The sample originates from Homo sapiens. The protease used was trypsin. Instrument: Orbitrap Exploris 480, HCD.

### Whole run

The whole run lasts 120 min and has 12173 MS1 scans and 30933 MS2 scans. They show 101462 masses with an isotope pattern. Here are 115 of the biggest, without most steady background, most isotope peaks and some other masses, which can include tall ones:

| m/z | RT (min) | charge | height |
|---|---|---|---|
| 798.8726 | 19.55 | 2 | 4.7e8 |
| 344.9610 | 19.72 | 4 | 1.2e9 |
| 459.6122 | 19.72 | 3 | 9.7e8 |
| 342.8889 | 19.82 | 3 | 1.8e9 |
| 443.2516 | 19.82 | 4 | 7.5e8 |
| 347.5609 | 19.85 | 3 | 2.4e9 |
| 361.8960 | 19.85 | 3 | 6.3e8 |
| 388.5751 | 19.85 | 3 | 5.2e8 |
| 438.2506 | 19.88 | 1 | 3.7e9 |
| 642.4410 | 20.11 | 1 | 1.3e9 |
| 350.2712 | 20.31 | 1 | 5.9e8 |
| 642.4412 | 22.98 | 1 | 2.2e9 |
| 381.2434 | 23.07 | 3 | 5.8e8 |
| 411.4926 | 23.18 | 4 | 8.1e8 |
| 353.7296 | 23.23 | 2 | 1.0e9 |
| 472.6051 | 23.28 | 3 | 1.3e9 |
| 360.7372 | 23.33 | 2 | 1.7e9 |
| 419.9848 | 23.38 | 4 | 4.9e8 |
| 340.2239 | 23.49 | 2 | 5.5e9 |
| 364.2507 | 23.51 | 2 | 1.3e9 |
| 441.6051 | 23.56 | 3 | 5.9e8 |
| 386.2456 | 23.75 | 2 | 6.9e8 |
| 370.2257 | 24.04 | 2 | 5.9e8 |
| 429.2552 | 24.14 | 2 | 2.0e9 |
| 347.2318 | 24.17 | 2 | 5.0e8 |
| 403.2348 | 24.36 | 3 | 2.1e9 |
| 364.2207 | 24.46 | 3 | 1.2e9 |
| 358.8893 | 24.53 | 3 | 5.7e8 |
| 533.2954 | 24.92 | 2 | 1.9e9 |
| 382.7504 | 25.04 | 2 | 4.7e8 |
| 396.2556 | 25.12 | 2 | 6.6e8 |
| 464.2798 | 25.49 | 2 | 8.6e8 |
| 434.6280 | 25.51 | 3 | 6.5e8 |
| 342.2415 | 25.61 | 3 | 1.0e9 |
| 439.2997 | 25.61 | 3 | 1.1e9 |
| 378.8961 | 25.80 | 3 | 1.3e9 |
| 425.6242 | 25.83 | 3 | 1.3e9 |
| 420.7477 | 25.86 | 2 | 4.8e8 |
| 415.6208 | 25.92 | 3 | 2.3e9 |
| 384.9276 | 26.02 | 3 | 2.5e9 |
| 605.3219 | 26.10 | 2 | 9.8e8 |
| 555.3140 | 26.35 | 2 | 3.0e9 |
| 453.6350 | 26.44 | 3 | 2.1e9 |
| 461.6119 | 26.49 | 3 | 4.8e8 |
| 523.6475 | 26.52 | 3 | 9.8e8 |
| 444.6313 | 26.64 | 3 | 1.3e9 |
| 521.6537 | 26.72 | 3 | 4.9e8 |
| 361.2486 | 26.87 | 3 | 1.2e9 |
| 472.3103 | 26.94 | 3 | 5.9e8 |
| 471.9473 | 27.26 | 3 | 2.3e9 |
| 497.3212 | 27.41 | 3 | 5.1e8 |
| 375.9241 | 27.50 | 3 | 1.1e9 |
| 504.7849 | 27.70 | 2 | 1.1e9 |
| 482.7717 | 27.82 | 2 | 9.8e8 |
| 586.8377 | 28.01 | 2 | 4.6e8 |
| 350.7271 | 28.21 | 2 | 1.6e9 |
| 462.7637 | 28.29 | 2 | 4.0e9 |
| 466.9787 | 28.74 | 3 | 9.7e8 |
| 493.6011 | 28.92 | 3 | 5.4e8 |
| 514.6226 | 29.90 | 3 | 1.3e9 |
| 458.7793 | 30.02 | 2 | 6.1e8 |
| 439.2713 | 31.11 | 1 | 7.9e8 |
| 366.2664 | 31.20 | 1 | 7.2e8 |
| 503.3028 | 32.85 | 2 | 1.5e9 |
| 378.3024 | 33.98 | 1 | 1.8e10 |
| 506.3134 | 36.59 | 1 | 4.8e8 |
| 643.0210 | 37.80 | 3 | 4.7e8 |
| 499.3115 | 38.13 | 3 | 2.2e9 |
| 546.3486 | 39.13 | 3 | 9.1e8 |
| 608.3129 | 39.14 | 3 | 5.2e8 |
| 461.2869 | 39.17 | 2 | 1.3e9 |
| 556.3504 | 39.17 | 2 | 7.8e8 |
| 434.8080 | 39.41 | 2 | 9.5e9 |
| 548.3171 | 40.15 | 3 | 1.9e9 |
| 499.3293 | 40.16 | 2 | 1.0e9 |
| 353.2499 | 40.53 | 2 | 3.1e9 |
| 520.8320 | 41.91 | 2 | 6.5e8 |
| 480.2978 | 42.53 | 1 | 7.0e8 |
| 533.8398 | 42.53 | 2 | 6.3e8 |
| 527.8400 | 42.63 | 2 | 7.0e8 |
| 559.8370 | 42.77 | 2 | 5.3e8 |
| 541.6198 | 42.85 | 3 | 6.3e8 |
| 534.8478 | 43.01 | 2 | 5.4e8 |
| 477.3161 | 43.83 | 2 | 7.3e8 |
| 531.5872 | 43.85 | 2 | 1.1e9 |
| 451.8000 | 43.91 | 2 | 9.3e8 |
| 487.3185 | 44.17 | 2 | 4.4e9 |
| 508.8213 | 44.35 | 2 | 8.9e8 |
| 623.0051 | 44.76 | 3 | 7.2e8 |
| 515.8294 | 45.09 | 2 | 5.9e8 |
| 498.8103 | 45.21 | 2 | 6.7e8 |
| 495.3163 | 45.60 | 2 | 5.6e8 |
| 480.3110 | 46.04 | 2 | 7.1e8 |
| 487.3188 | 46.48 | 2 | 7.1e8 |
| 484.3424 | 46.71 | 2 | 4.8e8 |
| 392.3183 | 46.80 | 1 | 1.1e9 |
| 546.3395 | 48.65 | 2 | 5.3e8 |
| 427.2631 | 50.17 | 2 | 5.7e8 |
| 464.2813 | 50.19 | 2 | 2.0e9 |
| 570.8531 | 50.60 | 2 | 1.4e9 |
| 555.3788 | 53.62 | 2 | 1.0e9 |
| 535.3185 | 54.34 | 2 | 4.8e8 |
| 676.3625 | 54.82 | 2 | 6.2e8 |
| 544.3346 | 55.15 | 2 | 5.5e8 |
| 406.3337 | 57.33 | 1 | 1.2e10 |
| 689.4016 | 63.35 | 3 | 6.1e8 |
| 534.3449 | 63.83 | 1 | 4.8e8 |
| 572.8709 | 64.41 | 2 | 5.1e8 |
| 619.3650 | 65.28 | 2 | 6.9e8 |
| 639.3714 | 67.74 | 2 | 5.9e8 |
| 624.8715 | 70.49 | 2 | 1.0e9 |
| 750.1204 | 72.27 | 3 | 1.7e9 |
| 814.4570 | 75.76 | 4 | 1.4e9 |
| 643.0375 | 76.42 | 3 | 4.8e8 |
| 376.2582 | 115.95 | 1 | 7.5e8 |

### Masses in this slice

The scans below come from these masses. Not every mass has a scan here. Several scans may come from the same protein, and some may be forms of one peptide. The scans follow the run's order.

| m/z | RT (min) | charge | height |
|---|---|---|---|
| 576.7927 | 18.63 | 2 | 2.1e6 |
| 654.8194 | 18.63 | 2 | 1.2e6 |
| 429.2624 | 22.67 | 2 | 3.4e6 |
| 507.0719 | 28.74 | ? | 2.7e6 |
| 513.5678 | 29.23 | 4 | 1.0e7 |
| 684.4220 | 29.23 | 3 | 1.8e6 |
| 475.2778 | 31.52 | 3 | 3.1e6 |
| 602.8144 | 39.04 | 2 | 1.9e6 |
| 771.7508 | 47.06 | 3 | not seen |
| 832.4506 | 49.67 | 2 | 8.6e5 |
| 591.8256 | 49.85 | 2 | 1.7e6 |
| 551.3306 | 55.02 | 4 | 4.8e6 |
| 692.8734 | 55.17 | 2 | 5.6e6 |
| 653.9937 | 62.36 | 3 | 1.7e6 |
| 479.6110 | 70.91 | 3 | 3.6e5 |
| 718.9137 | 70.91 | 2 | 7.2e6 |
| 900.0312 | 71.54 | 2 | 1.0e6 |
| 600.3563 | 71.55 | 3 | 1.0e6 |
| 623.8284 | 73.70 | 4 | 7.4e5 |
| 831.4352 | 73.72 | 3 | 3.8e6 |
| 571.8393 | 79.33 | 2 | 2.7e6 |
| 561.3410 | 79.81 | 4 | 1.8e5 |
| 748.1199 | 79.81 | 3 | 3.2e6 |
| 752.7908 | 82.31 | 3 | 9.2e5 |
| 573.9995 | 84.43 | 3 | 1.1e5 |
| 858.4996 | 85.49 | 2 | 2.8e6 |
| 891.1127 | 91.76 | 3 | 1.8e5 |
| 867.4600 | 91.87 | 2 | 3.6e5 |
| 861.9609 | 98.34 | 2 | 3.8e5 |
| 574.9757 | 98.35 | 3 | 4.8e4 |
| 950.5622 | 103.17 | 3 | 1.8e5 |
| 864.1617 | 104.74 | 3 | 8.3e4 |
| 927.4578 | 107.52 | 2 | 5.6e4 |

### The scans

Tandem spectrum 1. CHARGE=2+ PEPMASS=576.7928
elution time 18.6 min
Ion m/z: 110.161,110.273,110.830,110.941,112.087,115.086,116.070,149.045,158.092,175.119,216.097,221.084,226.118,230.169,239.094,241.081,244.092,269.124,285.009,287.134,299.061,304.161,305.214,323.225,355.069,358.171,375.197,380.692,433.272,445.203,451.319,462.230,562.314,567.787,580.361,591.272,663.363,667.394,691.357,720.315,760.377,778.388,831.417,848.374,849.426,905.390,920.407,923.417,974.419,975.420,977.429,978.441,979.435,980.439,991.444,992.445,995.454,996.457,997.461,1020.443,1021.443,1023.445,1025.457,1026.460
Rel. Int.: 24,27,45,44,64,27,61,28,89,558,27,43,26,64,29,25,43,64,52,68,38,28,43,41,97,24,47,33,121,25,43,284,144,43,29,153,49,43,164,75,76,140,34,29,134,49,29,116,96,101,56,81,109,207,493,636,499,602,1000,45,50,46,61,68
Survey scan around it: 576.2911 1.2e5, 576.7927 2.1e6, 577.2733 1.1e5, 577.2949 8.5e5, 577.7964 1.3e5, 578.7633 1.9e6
What it could be:
* [TMTpro]-QEESAER: 99%
Protein: Selenocysteine-specific elongation factor (EEFSEC, P57772)
What each peak is: 112.09 [R-NH3 immonium], 158.09 [y1-NH3], 175.12 [y1], 287.13 [y2-NH3], 304.16 [y2], 305.21 [intact tag], 358.17 [y3-NH3], 375.20 [y3], 433.27 [b1], 445.20 [y4-NH3], 462.23 [y4], 562.31 [b2], 567.79 [precursor-H2O^2], 591.27 [y5], 663.36 [a3], 691.36 [b3], 720.32 [y6], 760.38 [b4-H2O], 778.39 [b4], 831.42 [b5-H2O], 849.43 [b5]

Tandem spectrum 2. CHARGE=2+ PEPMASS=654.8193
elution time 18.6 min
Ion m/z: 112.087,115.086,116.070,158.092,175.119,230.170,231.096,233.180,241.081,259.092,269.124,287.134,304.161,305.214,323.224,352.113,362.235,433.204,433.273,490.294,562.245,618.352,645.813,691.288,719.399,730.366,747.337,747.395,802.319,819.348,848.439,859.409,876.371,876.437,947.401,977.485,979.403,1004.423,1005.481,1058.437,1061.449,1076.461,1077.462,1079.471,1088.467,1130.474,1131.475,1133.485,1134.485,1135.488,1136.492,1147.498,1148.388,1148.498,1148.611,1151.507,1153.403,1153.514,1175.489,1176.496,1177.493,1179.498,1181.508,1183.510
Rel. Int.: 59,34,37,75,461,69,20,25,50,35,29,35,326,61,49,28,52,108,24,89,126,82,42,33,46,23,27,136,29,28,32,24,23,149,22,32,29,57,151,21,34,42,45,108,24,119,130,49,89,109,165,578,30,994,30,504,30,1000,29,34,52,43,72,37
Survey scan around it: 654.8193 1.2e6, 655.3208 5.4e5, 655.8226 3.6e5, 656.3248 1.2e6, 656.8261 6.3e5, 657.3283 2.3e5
What it could be:
* [TMTpro]-GQQEEEER: 99%
Protein: DENN domain-containing protein 2D (DENND2D, Q9H6A0)
What each peak is: 112.09 [R-NH3 immonium], 158.09 [y1-NH3], 175.12 [y1], 287.13 [y2-NH3], 304.16 [y2], 305.21 [intact tag], 362.24 [b1], 433.20 [y3], 490.29 [b2], 562.25 [y4], 618.35 [b3], 645.81 [precursor-H2O^2], 691.29 [y5], 719.40 [a4], 730.37 [b4-NH3], 747.40 [b4], 802.32 [y6-NH3], 819.35 [y6], 848.44 [a5], 859.41 [b5-NH3], 876.44 [b5], 947.40 [y7], 977.49 [a6], 1005.48 [b6]

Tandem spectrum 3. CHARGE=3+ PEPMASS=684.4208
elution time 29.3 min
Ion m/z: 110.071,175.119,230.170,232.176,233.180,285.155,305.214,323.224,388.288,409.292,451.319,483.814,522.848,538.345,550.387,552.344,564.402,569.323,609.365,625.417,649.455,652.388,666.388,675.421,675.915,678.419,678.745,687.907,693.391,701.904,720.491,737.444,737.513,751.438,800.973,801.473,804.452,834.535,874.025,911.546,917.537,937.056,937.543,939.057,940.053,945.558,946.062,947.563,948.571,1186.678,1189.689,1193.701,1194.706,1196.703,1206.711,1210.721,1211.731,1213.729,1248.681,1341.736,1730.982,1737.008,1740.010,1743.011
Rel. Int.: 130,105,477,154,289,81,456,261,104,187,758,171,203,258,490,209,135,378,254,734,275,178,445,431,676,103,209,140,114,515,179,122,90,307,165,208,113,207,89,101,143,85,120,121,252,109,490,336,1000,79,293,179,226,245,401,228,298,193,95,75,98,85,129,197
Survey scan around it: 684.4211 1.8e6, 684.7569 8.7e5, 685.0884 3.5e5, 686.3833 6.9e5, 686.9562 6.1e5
What it could be:
* [TMTpro]-K[TMTpro]QTHNNAVVK[TMTpro]: 99%
Protein: Hexokinase-1 (HK1, P19367)
What each peak is: 110.07 [H immonium], 285.16 [int. NAV], 305.21 [intact tag], 451.32 [y1], 483.81 [b3^2], 550.39 [y2], 552.34 [b4^2], 609.37 [b5^2], 649.46 [y3], 666.39 [b6^2], 678.42 [precursor-H2O^3], 678.75 [precursor-NH3^3], 693.39 [b7-NH3^2], 701.90 [b7^2], 720.49 [y4], 737.51 [b1], 751.44 [b8^2], 800.97 [b9^2], 801.47 [b9^2+i], 834.54 [y5], 948.57 [y6], 1186.68 [y8]

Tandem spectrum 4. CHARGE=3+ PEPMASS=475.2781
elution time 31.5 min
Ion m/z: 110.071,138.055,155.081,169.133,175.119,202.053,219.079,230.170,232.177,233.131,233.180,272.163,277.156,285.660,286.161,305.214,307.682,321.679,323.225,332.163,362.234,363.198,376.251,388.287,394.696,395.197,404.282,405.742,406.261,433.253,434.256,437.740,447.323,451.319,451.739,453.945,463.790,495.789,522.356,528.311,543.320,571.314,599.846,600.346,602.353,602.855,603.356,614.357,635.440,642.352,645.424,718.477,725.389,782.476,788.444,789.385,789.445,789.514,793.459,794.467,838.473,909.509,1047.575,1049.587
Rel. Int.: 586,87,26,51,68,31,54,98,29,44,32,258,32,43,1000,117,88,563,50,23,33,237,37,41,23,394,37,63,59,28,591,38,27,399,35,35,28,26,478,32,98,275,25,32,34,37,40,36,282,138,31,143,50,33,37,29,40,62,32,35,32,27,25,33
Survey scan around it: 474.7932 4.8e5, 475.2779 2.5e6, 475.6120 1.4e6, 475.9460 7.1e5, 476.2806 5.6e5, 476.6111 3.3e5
What it could be:
* [TMTpro]-EHAM[Oxidation]LAK[TMTpro]: 99%
Protein: Eukaryotic peptide chain release factor GTP-binding subunit ERF3B (GSPT2, Q8IYD1) (or a close relative)
What each peak is: 110.07 [H immonium], 219.08 [int. AM[Oxidation]], 277.16 [b2-H2O^2], 286.16 [b2^2], 305.21 [intact tag], 321.68 [b3^2], 332.16 [int. AM[Oxidation]L], 395.20 [b4^2], 406.26 [a1], 434.26 [b1], 451.32 [y1], 451.74 [b5^2], 453.95 [precursor-CH4SO^3], 463.79 [y6-CH4SO^2], 495.79 [y6^2], 522.36 [y2], 543.32 [a2], 571.31 [b2], 614.36 [a3], 635.44 [y3], 642.35 [b3], 718.48 [y4-CH4SO], 725.39 [b4-CH4SO], 782.48 [y4], 789.39 [b4], 789.51 [y5-CH4SO], 838.47 [b5-CH4SO], 909.51 [b6-CH4SO]

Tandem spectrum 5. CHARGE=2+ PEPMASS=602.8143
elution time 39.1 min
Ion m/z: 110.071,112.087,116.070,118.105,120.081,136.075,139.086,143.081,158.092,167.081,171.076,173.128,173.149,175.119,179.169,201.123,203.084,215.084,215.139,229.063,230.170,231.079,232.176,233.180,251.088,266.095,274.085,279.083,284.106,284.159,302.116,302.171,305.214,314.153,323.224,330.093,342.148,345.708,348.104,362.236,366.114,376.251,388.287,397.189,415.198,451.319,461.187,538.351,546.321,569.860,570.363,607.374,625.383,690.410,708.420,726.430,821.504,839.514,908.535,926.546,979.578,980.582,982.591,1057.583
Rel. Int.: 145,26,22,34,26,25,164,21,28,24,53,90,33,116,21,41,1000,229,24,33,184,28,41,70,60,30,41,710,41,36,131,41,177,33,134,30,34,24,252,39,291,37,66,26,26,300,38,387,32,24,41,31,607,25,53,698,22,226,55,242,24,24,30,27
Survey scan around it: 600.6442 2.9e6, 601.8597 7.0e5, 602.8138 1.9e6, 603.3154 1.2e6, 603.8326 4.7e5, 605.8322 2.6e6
What it could be:
* M[Oxidation]MSLTSSK[TMTpro]: 90%
* MM[Oxidation]SLTSSK[TMTpro]: 5%
Protein: Serine protease HTRA1 (HTRA1, Q92743)
What each peak is, assuming the first: 173.13 [int. SL-CO], 201.12 [int. SL], 215.08 [b2-CH4SO], 215.14 [int. LT], 251.09 [a2], 279.08 [b2], 284.16 [int. SLT-H2O], 302.12 [b3-CH4SO], 302.17 [int. SLT], 305.21 [intact tag], 348.10 [b3-H2O], 366.11 [b3], 415.20 [b4-CH4SO], 451.32 [y1], 461.19 [b4-H2O], 538.35 [y2], 607.37 [y3-H2O], 625.38 [y3], 708.42 [y4-H2O], 726.43 [y4], 821.50 [y5-H2O], 839.51 [y5], 908.54 [y6-H2O], 926.55 [y6], 1057.58 [y7]

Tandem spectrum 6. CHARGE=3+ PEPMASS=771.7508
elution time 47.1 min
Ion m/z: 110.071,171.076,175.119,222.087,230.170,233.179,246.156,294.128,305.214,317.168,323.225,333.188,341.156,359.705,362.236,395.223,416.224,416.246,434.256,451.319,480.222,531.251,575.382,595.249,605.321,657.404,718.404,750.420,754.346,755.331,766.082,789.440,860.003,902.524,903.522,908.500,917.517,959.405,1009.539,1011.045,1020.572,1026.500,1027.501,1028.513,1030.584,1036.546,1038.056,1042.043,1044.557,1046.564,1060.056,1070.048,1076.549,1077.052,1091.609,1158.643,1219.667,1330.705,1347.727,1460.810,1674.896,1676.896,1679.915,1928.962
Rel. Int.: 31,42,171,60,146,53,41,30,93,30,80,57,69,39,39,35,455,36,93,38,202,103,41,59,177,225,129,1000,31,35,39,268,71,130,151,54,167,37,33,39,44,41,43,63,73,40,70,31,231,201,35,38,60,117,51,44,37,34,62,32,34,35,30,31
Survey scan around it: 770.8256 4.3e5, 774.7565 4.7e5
What it could be:
* [TMTpro]-EGNLAIQQAGK[TMTpro]N[Deamidated]M[Oxidation]SAR: 99%
Protein: Procollagen C-endopeptidase enhancer 2 (PCOLCE2, Q9UKZ9)
What each peak is: 175.12 [y1], 246.16 [y2], 305.21 [intact tag], 333.19 [y3], 416.22 [y4-CH4SO], 434.26 [b1], 480.22 [y4], 531.25 [y5-CH4SO], 595.25 [y5], 605.32 [b3], 718.40 [b4], 750.42 [precursor-CH4SO^3], 766.08 [precursor-NH3^3], 789.44 [b5], 860.00 [b11^2], 902.52 [b6], 917.52 [b12^2], 1009.54 [y6-H2O], 1020.57 [y7-CH4SO], 1030.58 [b7], 1091.61 [y8-CH4SO], 1158.64 [b8], 1219.67 [y9-CH4SO], 1347.73 [y10-CH4SO], 1460.81 [y11-CH4SO]

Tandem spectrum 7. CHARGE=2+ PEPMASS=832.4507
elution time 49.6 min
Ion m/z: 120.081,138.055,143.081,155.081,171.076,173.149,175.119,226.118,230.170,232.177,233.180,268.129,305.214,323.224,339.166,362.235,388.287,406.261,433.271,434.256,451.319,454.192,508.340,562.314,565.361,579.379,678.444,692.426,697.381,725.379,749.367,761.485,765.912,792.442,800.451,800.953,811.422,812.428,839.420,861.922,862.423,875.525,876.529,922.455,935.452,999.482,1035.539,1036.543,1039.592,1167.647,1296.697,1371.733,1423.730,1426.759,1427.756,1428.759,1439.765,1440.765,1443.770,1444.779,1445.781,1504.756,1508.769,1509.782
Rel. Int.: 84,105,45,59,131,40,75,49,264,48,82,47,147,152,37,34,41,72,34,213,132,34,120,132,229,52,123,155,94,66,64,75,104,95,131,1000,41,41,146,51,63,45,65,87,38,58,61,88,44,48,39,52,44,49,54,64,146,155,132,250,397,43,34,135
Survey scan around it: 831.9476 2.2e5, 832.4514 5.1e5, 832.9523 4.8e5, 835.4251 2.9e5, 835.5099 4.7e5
What it could be:
* [TMTpro]-EQYNM[Oxidation]LGGK[TMTpro]: 99%
Protein: Desmoglein-1 (DSG1, Q02413), a common contaminant
What each peak is: 305.21 [intact tag], 406.26 [a1], 434.26 [b1], 451.32 [y1], 508.34 [y2], 562.31 [b2], 565.36 [y3], 678.44 [y4], 697.38 [a3], 725.38 [b3], 761.49 [y5-CH4SO], 800.45 [precursor-CH4SO^2], 811.42 [a4], 812.43 [a4+i], 839.42 [b4], 875.53 [y6-CH4SO], 922.46 [b5-CH4SO], 1035.54 [b6-CH4SO]

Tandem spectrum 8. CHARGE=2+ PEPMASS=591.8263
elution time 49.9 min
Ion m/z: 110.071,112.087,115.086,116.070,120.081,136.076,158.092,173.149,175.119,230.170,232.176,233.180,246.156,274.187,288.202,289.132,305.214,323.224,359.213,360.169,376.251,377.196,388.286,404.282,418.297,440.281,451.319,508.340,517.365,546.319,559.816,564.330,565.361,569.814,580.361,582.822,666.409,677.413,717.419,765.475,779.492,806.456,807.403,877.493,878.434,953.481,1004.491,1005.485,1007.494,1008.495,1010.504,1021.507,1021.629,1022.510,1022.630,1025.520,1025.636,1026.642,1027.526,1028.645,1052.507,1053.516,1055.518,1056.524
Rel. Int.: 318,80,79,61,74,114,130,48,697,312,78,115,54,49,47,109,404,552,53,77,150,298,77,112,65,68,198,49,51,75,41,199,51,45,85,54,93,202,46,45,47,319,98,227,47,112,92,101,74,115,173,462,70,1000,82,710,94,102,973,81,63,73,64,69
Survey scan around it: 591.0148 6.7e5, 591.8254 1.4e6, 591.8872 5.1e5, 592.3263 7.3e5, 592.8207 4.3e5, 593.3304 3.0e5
What it could be:
* [TMTpro]-ASTLEAMR: 99%
Protein: Mitogen-activated protein kinase 3 (MAPK3, P27361)
What each peak is: 112.09 [R-NH3 immonium], 158.09 [y1-NH3], 175.12 [y1], 289.13 [y2-NH3], 305.21 [intact tag], 360.17 [y3-NH3], 376.25 [b1], 377.20 [y3], 546.32 [b3-H2O], 564.33 [b3], 582.82 [precursor-H2O^2], 677.41 [b4], 806.46 [b5], 807.40 [y7], 877.49 [b6]

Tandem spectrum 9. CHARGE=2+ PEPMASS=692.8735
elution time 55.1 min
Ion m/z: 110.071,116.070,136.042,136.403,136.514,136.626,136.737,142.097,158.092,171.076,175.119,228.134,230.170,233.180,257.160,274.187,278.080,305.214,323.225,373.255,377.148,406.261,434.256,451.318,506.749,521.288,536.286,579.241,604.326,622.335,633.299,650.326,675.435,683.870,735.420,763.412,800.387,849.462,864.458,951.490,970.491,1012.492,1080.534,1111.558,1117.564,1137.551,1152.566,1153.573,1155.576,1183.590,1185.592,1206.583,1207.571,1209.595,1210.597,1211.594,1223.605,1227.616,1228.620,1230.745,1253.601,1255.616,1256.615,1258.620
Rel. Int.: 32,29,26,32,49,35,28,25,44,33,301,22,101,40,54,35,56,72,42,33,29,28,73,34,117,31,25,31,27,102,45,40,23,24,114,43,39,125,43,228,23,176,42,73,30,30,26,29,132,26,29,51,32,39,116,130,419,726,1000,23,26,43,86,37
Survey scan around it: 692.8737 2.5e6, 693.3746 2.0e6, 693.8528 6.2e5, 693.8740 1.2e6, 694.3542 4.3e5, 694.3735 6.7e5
What it could be:
* [TMTpro]-ESTLNM[Dioxidation]VVR: 90%
Protein: Serine protease HTRA1 (HTRA1, Q92743)
What each peak is: 158.09 [y1-NH3], 175.12 [y1], 257.16 [y2-NH3], 274.19 [y2], 305.21 [intact tag], 373.26 [y3], 377.15 [int. NM[Dioxidation]V], 406.26 [a1], 434.26 [b1], 521.29 [b2], 536.29 [y4], 604.33 [b3-H2O], 622.34 [b3], 633.30 [y5-NH3], 650.33 [y5], 683.87 [precursor-H2O^2], 735.42 [b4], 763.41 [y6], 849.46 [b5], 864.46 [y7], 951.49 [y8], 1012.49 [b6], 1111.56 [b7]

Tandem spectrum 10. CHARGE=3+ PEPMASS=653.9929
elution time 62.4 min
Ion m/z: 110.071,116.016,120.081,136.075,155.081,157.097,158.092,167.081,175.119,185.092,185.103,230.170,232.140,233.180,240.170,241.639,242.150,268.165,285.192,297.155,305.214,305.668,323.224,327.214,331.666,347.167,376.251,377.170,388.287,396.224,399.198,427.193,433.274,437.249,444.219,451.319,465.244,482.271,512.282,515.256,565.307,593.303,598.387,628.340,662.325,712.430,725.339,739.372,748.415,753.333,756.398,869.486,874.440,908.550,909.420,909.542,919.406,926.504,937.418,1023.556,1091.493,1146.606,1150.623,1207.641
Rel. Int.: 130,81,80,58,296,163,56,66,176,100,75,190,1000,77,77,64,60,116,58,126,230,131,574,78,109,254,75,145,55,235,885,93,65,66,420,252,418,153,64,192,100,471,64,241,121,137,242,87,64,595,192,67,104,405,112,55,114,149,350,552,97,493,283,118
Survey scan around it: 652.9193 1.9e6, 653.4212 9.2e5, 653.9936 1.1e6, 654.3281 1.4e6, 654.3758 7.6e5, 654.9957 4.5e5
What it could be:
* [TMTpro]-C[Carbamidomethyl]QC[Carbamidomethyl]PSPGLQLAPDGR: 99%
Protein: Nephronectin (NPNT, Q6UXI9)
What each peak is: 155.08 [int. PG], 157.10 [int. PS-CO], 158.09 [y1-NH3], 167.08 [int. PS-H2O], 175.12 [y1], 185.09 [int. PS], 232.14 [y2], 242.15 [int. LQ], 268.17 [int. PGL], 305.21 [intact tag], 305.67 [y6-H2O^2], 347.17 [y3], 396.22 [int. PGLQ], 427.19 [y4-NH3], 437.25 [a1], 444.22 [y4], 465.24 [b1], 512.28 [y10^2], 515.26 [y5], 565.31 [a2], 593.30 [b2], 628.34 [y6], 725.34 [a3], 739.37 [y7-NH3], 753.33 [b3], 756.40 [y7], 869.49 [y8], 909.42 [a5], 919.41 [b5-H2O], 926.50 [y9], 937.42 [b5], 1023.56 [y10], 1091.49 [b7], 1207.64 [y12]

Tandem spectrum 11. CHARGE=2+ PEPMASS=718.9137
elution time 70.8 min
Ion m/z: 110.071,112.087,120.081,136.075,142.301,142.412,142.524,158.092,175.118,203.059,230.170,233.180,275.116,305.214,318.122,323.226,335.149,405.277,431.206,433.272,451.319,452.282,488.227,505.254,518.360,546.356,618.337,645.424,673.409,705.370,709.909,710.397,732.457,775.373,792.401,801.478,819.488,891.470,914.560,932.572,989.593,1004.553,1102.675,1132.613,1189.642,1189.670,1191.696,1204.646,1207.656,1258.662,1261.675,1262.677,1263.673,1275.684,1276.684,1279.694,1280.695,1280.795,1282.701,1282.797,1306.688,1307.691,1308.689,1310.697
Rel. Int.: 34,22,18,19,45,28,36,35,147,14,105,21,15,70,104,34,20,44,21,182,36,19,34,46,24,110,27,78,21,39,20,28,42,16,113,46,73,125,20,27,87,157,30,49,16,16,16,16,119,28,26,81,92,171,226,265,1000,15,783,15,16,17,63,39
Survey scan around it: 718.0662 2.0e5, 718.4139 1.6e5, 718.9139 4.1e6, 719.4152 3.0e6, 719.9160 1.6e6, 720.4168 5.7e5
What it could be:
* [TMTpro]-QIVSSIGLC[Carbamidomethyl]R: 99%
Protein: Nephronectin (NPNT, Q6UXI9)
What each peak is: 112.09 [R-NH3 immonium], 158.09 [y1-NH3], 175.12 [y1], 305.21 [intact tag], 318.12 [y2-NH3], 335.15 [y2], 405.28 [a1], 431.21 [y3-NH3], 433.27 [b1], 488.23 [y4-NH3], 505.25 [y4], 518.36 [a2], 546.36 [b2], 618.34 [y5], 645.42 [b3], 705.37 [y6], 709.91 [precursor-H2O^2], 710.40 [precursor-NH3^2], 732.46 [b4], 775.37 [y7-NH3], 792.40 [y7], 801.48 [b5-H2O], 819.49 [b5], 891.47 [y8], 914.56 [b6-H2O], 932.57 [b6], 989.59 [b7], 1004.55 [y9], 1102.68 [b8]

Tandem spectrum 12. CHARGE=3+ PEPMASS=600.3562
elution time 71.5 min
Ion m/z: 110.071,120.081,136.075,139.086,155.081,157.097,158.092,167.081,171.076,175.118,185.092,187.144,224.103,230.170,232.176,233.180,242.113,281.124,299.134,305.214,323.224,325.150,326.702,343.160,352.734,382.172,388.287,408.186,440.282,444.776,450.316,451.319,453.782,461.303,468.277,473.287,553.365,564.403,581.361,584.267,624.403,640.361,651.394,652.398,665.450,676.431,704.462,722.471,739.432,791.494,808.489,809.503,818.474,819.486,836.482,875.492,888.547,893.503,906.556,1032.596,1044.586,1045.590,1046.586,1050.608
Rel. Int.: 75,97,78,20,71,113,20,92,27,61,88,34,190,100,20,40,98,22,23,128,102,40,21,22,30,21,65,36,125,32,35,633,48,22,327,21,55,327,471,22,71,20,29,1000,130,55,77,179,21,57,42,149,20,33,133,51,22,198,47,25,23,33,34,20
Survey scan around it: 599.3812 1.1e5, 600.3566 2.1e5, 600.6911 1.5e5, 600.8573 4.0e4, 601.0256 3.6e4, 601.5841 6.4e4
What it could be:
* [TMTpro]-YLAPSGPSGTLK[TMTpro]: 99%
Protein: Fascin (FSCN1, Q16658)
What each peak is: 136.08 [Y immonium], 155.08 [int. GP], 157.10 [int. PS-CO], 167.08 [int. PS-H2O], 185.09 [int. PS], 224.10 [int. PSG-H2O], 242.11 [int. PSG], 299.13 [int. GPSG], 305.21 [intact tag], 343.16 [int. PSGT], 352.73 [y4-H2O^2], 440.28 [a1], 444.78 [y6-H2O^2], 451.32 [y1], 453.78 [y6^2], 468.28 [b1], 473.29 [y7-H2O^2], 553.37 [a2], 564.40 [y2], 581.36 [b2], 624.40 [a3], 652.40 [b3], 665.45 [y3], 704.46 [y4-H2O], 722.47 [y4], 791.49 [y5-H2O], 808.49 [a5], 809.50 [y5], 818.47 [b5-H2O], 836.48 [b5], 875.49 [b6-H2O], 888.55 [y6-H2O], 893.50 [b6], 906.56 [y6], 1032.60 [y8-H2O], 1050.61 [y8]

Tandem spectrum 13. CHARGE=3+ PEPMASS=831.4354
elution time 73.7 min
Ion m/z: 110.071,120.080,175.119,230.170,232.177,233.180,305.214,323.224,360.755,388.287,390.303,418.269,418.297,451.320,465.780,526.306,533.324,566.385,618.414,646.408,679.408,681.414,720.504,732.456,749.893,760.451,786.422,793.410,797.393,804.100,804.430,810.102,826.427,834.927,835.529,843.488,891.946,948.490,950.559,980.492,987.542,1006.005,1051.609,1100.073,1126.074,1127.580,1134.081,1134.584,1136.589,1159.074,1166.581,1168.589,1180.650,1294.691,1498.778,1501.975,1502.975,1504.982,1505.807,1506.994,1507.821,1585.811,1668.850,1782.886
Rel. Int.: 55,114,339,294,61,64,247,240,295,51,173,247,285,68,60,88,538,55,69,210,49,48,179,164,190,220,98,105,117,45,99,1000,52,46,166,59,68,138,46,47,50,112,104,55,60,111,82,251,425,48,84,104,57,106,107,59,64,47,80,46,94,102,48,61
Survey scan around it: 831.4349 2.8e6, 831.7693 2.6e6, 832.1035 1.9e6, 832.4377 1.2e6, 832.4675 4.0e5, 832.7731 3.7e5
What it could be:
* [TMTpro]-IDINM[Oxidation]SGFNETDDLK[TMTpro]R: 99%
Protein: Plastin-3 (PLS3, P13797)
What each peak is: 120.08 [F immonium], 175.12 [y1], 305.21 [intact tag], 360.76 [y3^2], 390.30 [a1], 418.27 [y4^2], 418.30 [b1], 526.31 [y6^2], 533.32 [b2], 618.41 [a3], 646.41 [b3], 720.50 [y3], 732.46 [a4], 749.89 [y10^2], 760.45 [b4], 793.41 [y11^2], 810.10 [precursor-CH4SO^3], 835.53 [y4], 843.49 [b5-CH4SO], 948.49 [y14-CH4SO^2], 950.56 [y5], 980.49 [y14^2], 987.54 [b7-CH4SO], 1051.61 [y6], 1180.65 [y7], 1294.69 [y8], 1498.78 [y10], 1585.81 [y11], 1668.85 [y12-CH4SO], 1782.89 [y13-CH4SO]

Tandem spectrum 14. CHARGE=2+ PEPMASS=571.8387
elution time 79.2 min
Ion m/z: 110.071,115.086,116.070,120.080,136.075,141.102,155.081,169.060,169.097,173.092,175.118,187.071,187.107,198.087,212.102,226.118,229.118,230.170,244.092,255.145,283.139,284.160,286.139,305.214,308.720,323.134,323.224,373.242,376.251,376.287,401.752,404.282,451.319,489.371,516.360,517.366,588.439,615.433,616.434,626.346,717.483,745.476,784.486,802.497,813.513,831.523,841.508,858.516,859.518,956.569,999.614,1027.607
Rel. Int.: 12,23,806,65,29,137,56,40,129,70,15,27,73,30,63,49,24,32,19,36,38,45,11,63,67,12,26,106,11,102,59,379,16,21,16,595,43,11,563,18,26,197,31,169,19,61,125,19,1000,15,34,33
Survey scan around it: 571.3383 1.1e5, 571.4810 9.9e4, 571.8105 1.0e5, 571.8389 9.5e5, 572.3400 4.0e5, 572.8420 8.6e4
What it could be:
* [TMTpro]-VLVEGGPAP: 99%
Protein: Lymphocyte-specific protein 1 (LSP1, P33241)
What each peak is: 116.07 [y1], 155.08 [int. GP], 169.06 [int. EG-H2O], 169.10 [y2-H2O], 187.07 [int. EG], 187.11 [y2], 212.10 [int. GGP], 226.12 [int. GPA], 229.12 [int. VE], 244.09 [int. EGG], 283.14 [int. GGPA], 284.16 [y3], 286.14 [int. VEG], 305.21 [intact tag], 376.29 [a1], 404.28 [b1], 489.37 [a2], 517.37 [b2], 588.44 [a3], 616.43 [b3], 717.48 [a4], 745.48 [b4], 784.49 [b5-H2O], 802.50 [b5], 831.52 [a6], 841.51 [b6-H2O], 859.52 [b6], 956.57 [b7], 999.61 [a8], 1027.61 [b8]

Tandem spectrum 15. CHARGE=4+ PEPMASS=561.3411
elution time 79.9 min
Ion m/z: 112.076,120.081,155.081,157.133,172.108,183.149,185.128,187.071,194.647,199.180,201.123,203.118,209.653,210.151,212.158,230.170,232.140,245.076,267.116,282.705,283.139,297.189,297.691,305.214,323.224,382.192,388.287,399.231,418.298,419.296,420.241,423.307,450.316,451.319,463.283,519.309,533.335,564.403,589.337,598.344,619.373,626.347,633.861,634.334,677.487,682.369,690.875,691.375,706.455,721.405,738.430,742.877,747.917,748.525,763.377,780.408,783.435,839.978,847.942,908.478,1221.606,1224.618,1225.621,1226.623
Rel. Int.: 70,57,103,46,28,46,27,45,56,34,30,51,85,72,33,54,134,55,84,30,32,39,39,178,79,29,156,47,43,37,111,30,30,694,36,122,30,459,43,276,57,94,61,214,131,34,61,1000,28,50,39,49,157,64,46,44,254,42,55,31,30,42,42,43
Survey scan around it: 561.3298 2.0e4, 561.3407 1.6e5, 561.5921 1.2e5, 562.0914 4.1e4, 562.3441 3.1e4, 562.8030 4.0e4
What it could be:
* [TMTpro]-DVDEK[TMTpro]ADIALIK[TMTpro]: 99%
Protein: Serine protease HTRA1 (HTRA1, Q92743)
What each peak is: 157.13 [int. IA-CO], 185.13 [int. IA], 187.07 [int. AD], 245.08 [int. DE], 282.71 [y2^2], 305.21 [intact tag], 420.24 [b1], 451.32 [y1], 519.31 [b2], 564.40 [y2], 589.34 [b5-H2O^2], 598.34 [b5^2], 619.37 [int. K[TMTpro]AD], 633.86 [b6^2], 634.33 [b3], 677.49 [y3], 682.37 [b7-H2O^2], 691.38 [b7^2], 747.92 [b8^2], 748.53 [y4], 763.38 [b4], 783.44 [b9^2], 839.98 [b10^2]

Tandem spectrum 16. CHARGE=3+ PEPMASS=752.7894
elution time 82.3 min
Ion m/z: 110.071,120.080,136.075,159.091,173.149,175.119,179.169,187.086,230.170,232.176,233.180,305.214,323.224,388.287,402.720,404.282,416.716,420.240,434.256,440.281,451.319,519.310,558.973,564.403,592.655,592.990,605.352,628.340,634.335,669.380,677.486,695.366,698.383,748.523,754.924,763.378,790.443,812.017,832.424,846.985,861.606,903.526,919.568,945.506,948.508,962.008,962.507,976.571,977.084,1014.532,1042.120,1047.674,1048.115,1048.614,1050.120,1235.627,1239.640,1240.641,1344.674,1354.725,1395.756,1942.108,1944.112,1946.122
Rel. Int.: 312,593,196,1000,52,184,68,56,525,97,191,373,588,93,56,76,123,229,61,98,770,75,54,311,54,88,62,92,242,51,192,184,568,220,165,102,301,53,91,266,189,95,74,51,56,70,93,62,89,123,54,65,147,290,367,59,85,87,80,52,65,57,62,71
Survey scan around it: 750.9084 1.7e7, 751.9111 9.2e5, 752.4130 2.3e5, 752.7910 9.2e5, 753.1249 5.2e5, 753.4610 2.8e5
Against scan 15, this peptide measures about 14.01 Da heavier. Recurring here: scan 15's b1, b2, b3, y1, y2, y3 and y4. Shifted by that mass, divided by the ion's charge: that scan's b5^2 to 605.35, b7^2 to 698.38, b8^2 to 754.92, b9^2 to 790.44, b10^2 to 846.99.
What it could be:
* [TMTpro]-DVDE[Methyl]K[TMTpro]ADIALIK[TMTpro]: 80%
* [TMTpro]-DVDEK[TMTpro]AD[Methyl]IALIK[TMTpro]: 5%
Protein: Serine protease HTRA1 (HTRA1, Q92743)
What each peak is, assuming the first: 305.21 [intact tag], 420.24 [b1], 451.32 [y1], 519.31 [b2], 564.40 [y2], 605.35 [b5^2], 634.34 [b3], 677.49 [y3], 698.38 [b7^2], 748.52 [y4], 754.92 [b8^2], 790.44 [b9^2], 812.02 [y9^2], 846.99 [b10^2], 861.61 [y5], 903.53 [b11^2], 1047.67 [y7], 1395.76 [b7]

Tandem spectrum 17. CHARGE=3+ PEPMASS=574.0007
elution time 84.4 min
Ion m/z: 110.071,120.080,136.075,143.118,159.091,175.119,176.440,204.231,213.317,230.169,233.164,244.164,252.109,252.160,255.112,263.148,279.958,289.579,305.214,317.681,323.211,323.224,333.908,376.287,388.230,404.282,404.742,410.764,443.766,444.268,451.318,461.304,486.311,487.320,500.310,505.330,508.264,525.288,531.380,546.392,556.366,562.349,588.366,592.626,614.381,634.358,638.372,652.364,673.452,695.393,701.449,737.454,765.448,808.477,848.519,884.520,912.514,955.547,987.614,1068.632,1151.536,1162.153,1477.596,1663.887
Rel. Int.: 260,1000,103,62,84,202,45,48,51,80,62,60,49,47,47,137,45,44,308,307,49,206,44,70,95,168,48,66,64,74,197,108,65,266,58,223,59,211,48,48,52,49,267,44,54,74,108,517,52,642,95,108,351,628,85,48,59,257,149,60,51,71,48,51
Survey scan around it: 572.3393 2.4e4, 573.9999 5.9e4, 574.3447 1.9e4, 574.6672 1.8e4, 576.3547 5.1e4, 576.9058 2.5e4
What it could be:
* [TMTpro]-VTM[Oxidation]LFLGLHNVR: 99%
Protein: Aspartate--tRNA ligase, cytoplasmic (DARS1, P14868)
What each peak is: 110.07 [H immonium], 120.08 [F immonium], 175.12 [y1], 252.11 [int. HN], 263.15 [y4^2], 305.21 [intact tag], 376.29 [a1], 388.23 [y3], 404.28 [b1], 404.74 [y7^2], 487.32 [b2-H2O], 505.33 [b2], 508.26 [y4-NH3], 525.29 [y4], 588.37 [b3-CH4SO], 634.36 [b3-H2O], 638.37 [y5], 652.36 [b3], 695.39 [y6], 701.45 [b4-CH4SO], 737.45 [a4], 765.45 [b4], 808.48 [y7], 848.52 [b5-CH4SO], 884.52 [a5], 912.51 [b5], 955.55 [y8], 1068.63 [y9]

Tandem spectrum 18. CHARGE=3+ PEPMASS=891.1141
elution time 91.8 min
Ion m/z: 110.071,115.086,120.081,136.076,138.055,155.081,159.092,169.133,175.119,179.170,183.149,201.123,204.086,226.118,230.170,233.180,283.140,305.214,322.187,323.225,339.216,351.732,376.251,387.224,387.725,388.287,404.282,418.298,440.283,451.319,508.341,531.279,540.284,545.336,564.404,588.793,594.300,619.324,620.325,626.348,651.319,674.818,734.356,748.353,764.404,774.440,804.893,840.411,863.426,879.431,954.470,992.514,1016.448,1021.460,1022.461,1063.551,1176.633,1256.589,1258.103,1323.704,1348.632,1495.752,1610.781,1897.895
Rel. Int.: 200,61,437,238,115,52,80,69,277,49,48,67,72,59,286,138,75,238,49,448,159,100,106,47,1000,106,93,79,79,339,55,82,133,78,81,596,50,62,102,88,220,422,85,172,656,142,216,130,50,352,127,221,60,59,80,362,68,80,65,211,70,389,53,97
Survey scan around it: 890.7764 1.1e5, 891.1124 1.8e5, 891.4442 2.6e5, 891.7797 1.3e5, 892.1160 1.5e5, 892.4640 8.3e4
What it could be:
* [TMTpro]-RTPDGTEN[Deamidated]GDFLALDLGGTNFR: 99%
Protein: Hexokinase-1 (HK1, P19367)
What each peak is: 120.08 [F immonium], 175.12 [y1], 305.21 [intact tag], 322.19 [y2], 387.73 [b4^2], 531.28 [b7^2], 545.34 [b2-NH3], 588.79 [b8^2], 594.30 [y5], 651.32 [y6], 674.82 [b10^2], 748.35 [b11^2], 764.40 [y7], 774.44 [b4], 804.89 [b12^2], 840.41 [b13^2], 879.43 [y8], 954.47 [b15^2], 992.51 [y9], 1063.55 [y10], 1176.63 [y11], 1323.70 [y12], 1348.63 [b10], 1495.75 [y14], 1610.78 [y15], 1897.90 [y18]

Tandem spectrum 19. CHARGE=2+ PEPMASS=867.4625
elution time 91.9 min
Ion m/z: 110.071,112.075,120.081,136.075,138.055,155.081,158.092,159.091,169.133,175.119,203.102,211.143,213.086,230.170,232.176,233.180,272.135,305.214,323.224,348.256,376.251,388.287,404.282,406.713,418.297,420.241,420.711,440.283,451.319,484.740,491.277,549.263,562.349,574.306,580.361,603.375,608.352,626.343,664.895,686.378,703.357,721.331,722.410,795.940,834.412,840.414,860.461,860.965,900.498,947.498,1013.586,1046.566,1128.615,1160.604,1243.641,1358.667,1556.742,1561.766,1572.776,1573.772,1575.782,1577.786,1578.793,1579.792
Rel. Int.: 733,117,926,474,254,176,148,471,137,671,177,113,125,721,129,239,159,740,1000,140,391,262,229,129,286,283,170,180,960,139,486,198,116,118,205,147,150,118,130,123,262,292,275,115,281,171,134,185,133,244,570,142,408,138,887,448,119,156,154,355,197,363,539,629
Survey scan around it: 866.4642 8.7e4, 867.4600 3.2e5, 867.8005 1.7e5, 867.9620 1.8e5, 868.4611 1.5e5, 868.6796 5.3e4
What it could be:
* [TMTpro]-AN[Deamidated]DDIIVNWVNR: 99%
Protein: Plastin-3 (PLS3, P13797)
What each peak is: 158.09 [y1-NH3], 159.09 [W immonium], 175.12 [y1], 272.14 [y2-NH3], 305.21 [intact tag], 348.26 [a1], 376.25 [b1], 440.28 [int. IIVN], 491.28 [b2], 574.31 [y4], 721.33 [b4], 834.41 [b5], 900.50 [y7], 947.50 [b6], 1013.59 [y8], 1046.57 [b7], 1128.62 [y9], 1160.60 [b8], 1243.64 [y10], 1358.67 [y11]

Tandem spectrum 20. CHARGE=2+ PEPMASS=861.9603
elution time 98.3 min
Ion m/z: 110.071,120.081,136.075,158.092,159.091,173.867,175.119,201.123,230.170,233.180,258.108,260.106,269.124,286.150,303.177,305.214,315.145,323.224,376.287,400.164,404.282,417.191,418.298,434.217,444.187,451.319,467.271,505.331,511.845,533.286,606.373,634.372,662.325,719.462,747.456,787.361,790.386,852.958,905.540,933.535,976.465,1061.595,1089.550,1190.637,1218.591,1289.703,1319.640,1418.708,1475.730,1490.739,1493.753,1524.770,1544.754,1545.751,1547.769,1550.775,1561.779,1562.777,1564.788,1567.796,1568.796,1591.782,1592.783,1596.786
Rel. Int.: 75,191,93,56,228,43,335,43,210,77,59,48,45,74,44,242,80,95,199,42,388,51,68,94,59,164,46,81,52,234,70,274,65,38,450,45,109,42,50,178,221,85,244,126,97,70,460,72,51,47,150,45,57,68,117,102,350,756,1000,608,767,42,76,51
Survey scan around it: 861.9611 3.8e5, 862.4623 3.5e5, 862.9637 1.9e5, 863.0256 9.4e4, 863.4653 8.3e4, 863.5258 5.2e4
What it could be:
* [TMTpro]-VTEIWQEVMQR: 99%
Protein: Extracellular superoxide dismutase [Cu-Zn] (SOD3, P08294)
What each peak is: 158.09 [y1-NH3], 159.09 [W immonium], 175.12 [y1], 258.11 [int. QE], 260.11 [int. MQ], 286.15 [y2-NH3], 303.18 [y2], 305.21 [intact tag], 315.15 [int. WQ], 376.29 [a1], 404.28 [b1], 417.19 [y3-NH3], 434.22 [y3], 444.19 [int. WQE], 505.33 [b2], 533.29 [y4], 606.37 [a3], 634.37 [b3], 662.33 [y5], 719.46 [a4], 747.46 [b4], 790.39 [y6], 852.96 [precursor-H2O^2], 905.54 [a5], 933.54 [b5], 976.47 [y7], 1061.60 [b6], 1089.55 [y8], 1190.64 [b7], 1218.59 [y9], 1289.70 [b8], 1319.64 [y10]

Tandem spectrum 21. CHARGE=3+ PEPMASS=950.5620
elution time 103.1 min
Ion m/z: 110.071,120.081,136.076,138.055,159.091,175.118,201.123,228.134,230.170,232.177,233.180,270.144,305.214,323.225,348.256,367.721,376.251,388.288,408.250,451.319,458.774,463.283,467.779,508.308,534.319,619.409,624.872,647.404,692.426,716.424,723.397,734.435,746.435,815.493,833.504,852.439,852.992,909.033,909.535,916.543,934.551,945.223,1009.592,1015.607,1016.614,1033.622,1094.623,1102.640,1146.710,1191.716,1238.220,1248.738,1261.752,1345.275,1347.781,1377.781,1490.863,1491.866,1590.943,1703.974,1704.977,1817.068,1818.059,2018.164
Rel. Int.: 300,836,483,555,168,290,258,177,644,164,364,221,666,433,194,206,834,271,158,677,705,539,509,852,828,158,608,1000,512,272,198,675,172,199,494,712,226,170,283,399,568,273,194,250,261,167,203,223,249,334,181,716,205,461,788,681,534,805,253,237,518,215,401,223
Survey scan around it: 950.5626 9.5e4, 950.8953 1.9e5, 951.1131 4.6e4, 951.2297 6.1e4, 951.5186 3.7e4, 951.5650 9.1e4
What it could be:
* [TMTpro]-ASAISVTVLNVIEGPVFRPGSK[TMTpro]: 99%
Protein: Desmoglein-1 (DSG1, Q02413), a common contaminant
What each peak is: 120.08 [F immonium], 201.12 [int. IS], 228.13 [int. LN], 305.21 [intact tag], 348.26 [a1], 376.25 [b1], 451.32 [y1], 463.28 [b2], 534.32 [b3], 619.41 [a4], 624.87 [y9^2], 647.40 [b4], 692.43 [y4], 716.42 [b5-H2O], 734.44 [b5], 815.49 [b6-H2O], 833.50 [b6], 909.03 [y14^2], 909.54 [y14^2+i], 916.54 [b7-H2O], 934.55 [b7], 1015.61 [b8-H2O], 1016.61 [b8-H2O+i], 1033.62 [b8], 1146.71 [b9], 1191.72 [y8], 1248.74 [y9], 1377.78 [y10], 1490.86 [y11], 1491.87 [y11+i], 1703.97 [y13], 1817.07 [y14], 1818.06 [y14+i]

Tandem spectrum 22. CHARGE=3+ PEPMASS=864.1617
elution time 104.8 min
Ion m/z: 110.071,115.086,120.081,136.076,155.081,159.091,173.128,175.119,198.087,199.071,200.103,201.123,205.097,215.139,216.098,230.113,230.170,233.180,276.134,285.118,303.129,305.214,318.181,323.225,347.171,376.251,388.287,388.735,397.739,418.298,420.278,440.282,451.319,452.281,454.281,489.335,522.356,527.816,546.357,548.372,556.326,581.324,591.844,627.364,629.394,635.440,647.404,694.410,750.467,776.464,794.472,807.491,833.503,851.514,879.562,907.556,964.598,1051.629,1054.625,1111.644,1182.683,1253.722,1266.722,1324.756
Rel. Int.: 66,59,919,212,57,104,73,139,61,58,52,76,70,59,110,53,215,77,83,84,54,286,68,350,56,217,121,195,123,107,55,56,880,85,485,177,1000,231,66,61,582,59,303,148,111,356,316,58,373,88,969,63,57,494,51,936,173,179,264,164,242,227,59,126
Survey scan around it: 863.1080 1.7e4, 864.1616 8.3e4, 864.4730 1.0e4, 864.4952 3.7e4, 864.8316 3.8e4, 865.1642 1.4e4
What it could be:
* [TMTpro]-AIGTFLFGAAASQSLTDIAK[TMTpro]: 99%
Protein: Phospholipid phosphatase 1 (PLPP1, O14494)
What each peak is: 120.08 [F immonium], 173.13 [int. SL-CO], 198.09 [int. SQ-H2O], 200.10 [int. GAA], 201.12 [int. SL], 205.10 [int. FG], 215.14 [int. LT], 216.10 [int. SQ], 230.11 [int. AAS], 276.13 [int. FGA], 285.12 [int. SQS-H2O], 303.13 [int. SQS], 305.21 [intact tag], 318.18 [int. LFG], 347.17 [int. FGAA], 376.25 [b1], 451.32 [y1], 489.34 [b2], 522.36 [y2], 546.36 [b3], 629.39 [b4-H2O], 635.44 [y3], 647.40 [b4], 750.47 [y4], 776.46 [b5-H2O], 794.47 [b5], 833.50 [y5-H2O], 851.51 [y5], 879.56 [a6], 907.56 [b6], 964.60 [y6], 1051.63 [y7], 1054.63 [b7], 1111.64 [b8], 1182.68 [b9], 1253.72 [b10], 1266.72 [y9], 1324.76 [b11]

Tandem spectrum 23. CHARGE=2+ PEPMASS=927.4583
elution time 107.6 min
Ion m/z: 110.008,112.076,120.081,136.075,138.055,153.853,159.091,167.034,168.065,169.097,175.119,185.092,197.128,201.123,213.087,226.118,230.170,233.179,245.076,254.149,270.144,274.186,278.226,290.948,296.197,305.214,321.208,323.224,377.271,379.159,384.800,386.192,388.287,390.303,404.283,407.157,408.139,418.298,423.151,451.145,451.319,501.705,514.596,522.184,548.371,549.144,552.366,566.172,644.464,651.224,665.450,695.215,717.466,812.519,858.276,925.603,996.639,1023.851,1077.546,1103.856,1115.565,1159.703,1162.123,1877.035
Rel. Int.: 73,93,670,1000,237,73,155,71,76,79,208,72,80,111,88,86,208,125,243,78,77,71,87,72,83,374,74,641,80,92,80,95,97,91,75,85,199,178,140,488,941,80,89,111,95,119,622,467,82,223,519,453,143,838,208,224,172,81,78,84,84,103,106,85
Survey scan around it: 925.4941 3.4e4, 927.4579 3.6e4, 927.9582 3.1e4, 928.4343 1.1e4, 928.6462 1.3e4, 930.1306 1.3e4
What it could be: unknown

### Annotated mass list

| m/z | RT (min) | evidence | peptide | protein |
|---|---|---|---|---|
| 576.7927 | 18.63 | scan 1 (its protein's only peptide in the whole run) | [TMTpro]-QEESAER | EEFSEC (rests on one peptide) |
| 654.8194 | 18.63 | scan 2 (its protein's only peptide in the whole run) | [TMTpro]-GQQEEEER | DENND2D (rests on one peptide) |
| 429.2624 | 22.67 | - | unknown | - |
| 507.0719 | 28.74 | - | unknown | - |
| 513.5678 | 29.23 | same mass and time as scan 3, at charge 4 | [TMTpro]-K[TMTpro]QTHNNAVVK[TMTpro] | HK1 |
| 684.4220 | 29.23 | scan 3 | [TMTpro]-K[TMTpro]QTHNNAVVK[TMTpro] | HK1 |
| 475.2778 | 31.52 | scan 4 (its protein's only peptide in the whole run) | [TMTpro]-EHAM[Oxidation]LAK[TMTpro] | GSPT2 (or a close relative) (rests on one peptide) |
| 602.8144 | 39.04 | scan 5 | M[Oxidation]MSLTSSK[TMTpro] (site uncertain) | HTRA1 |
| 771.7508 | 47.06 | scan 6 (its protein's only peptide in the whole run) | [TMTpro]-EGNLAIQQAGK[TMTpro]N[Deamidated]M[Oxidation]SAR | PCOLCE2 (rests on one peptide) |
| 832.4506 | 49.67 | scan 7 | [TMTpro]-EQYNM[Oxidation]LGGK[TMTpro] | DSG1, a contaminant |
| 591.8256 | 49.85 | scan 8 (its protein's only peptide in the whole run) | [TMTpro]-ASTLEAMR | MAPK3 (rests on one peptide) |
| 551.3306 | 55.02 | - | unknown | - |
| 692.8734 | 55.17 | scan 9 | [TMTpro]-ESTLNM[Dioxidation]VVR | HTRA1 |
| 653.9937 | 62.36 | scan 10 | [TMTpro]-C[Carbamidomethyl]QC[Carbamidomethyl]PSPGLQLAPDGR | NPNT |
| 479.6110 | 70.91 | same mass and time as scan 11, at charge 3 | [TMTpro]-QIVSSIGLC[Carbamidomethyl]R | NPNT |
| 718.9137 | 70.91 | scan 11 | [TMTpro]-QIVSSIGLC[Carbamidomethyl]R | NPNT |
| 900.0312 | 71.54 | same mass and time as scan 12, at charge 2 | [TMTpro]-YLAPSGPSGTLK[TMTpro] | FSCN1 |
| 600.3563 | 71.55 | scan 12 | [TMTpro]-YLAPSGPSGTLK[TMTpro] | FSCN1 |
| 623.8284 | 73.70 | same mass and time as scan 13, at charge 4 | [TMTpro]-IDINM[Oxidation]SGFNETDDLK[TMTpro]R | PLS3 |
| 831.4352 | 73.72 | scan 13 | [TMTpro]-IDINM[Oxidation]SGFNETDDLK[TMTpro]R | PLS3 |
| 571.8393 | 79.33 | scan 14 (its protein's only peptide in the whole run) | [TMTpro]-VLVEGGPAP | LSP1 (rests on one peptide) |
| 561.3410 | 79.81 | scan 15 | [TMTpro]-DVDEK[TMTpro]ADIALIK[TMTpro] | HTRA1 |
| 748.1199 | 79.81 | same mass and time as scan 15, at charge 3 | [TMTpro]-DVDEK[TMTpro]ADIALIK[TMTpro] | HTRA1 |
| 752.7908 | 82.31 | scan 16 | [TMTpro]-DVDE[Methyl]K[TMTpro]ADIALIK[TMTpro] (site uncertain) | HTRA1 |
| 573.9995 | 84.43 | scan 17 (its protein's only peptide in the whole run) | [TMTpro]-VTM[Oxidation]LFLGLHNVR | DARS1 (rests on one peptide) |
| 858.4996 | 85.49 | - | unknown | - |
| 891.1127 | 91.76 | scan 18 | [TMTpro]-RTPDGTEN[Deamidated]GDFLALDLGGTNFR | HK1 |
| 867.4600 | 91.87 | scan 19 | [TMTpro]-AN[Deamidated]DDIIVNWVNR | PLS3 |
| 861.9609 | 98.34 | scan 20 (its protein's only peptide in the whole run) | [TMTpro]-VTEIWQEVMQR | SOD3 (rests on one peptide) |
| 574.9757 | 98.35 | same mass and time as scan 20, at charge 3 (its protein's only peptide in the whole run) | [TMTpro]-VTEIWQEVMQR | SOD3 (rests on one peptide) |
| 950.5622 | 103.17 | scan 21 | [TMTpro]-ASAISVTVLNVIEGPVFRPGSK[TMTpro] | DSG1, a contaminant |
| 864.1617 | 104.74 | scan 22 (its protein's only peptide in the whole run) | [TMTpro]-AIGTFLFGAAASQSLTDIAK[TMTpro] | PLPP1 (rests on one peptide) |
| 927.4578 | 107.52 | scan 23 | unknown | - |

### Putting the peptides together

- Scans 3 and 18: 2 peptides of Hexokinase-1 (HK1, P19367). These scans cover residues 501-510 and 518-539 of its 917 residues.
- Scans 5, 9, 15 and 16: 3 peptides of Serine protease HTRA1 (HTRA1, Q92743). These scans cover residues 244-255, 387-394 and 455-463 of its 480 residues.
- Scans 7 and 21: 2 peptides of Desmoglein-1 (DSG1, Q02413), a common contaminant. These scans cover residues 369-390 and 451-459 of its 1049 residues.
- Scans 10 and 11: 2 peptides of Nephronectin (NPNT, Q6UXI9). These scans cover residues 28-37 and 151-165 of its 565 residues.
- Scans 13 and 19: 2 peptides of Plastin-3 (PLS3, P13797). These scans cover residues 321-336 and 519-530 of its 630 residues.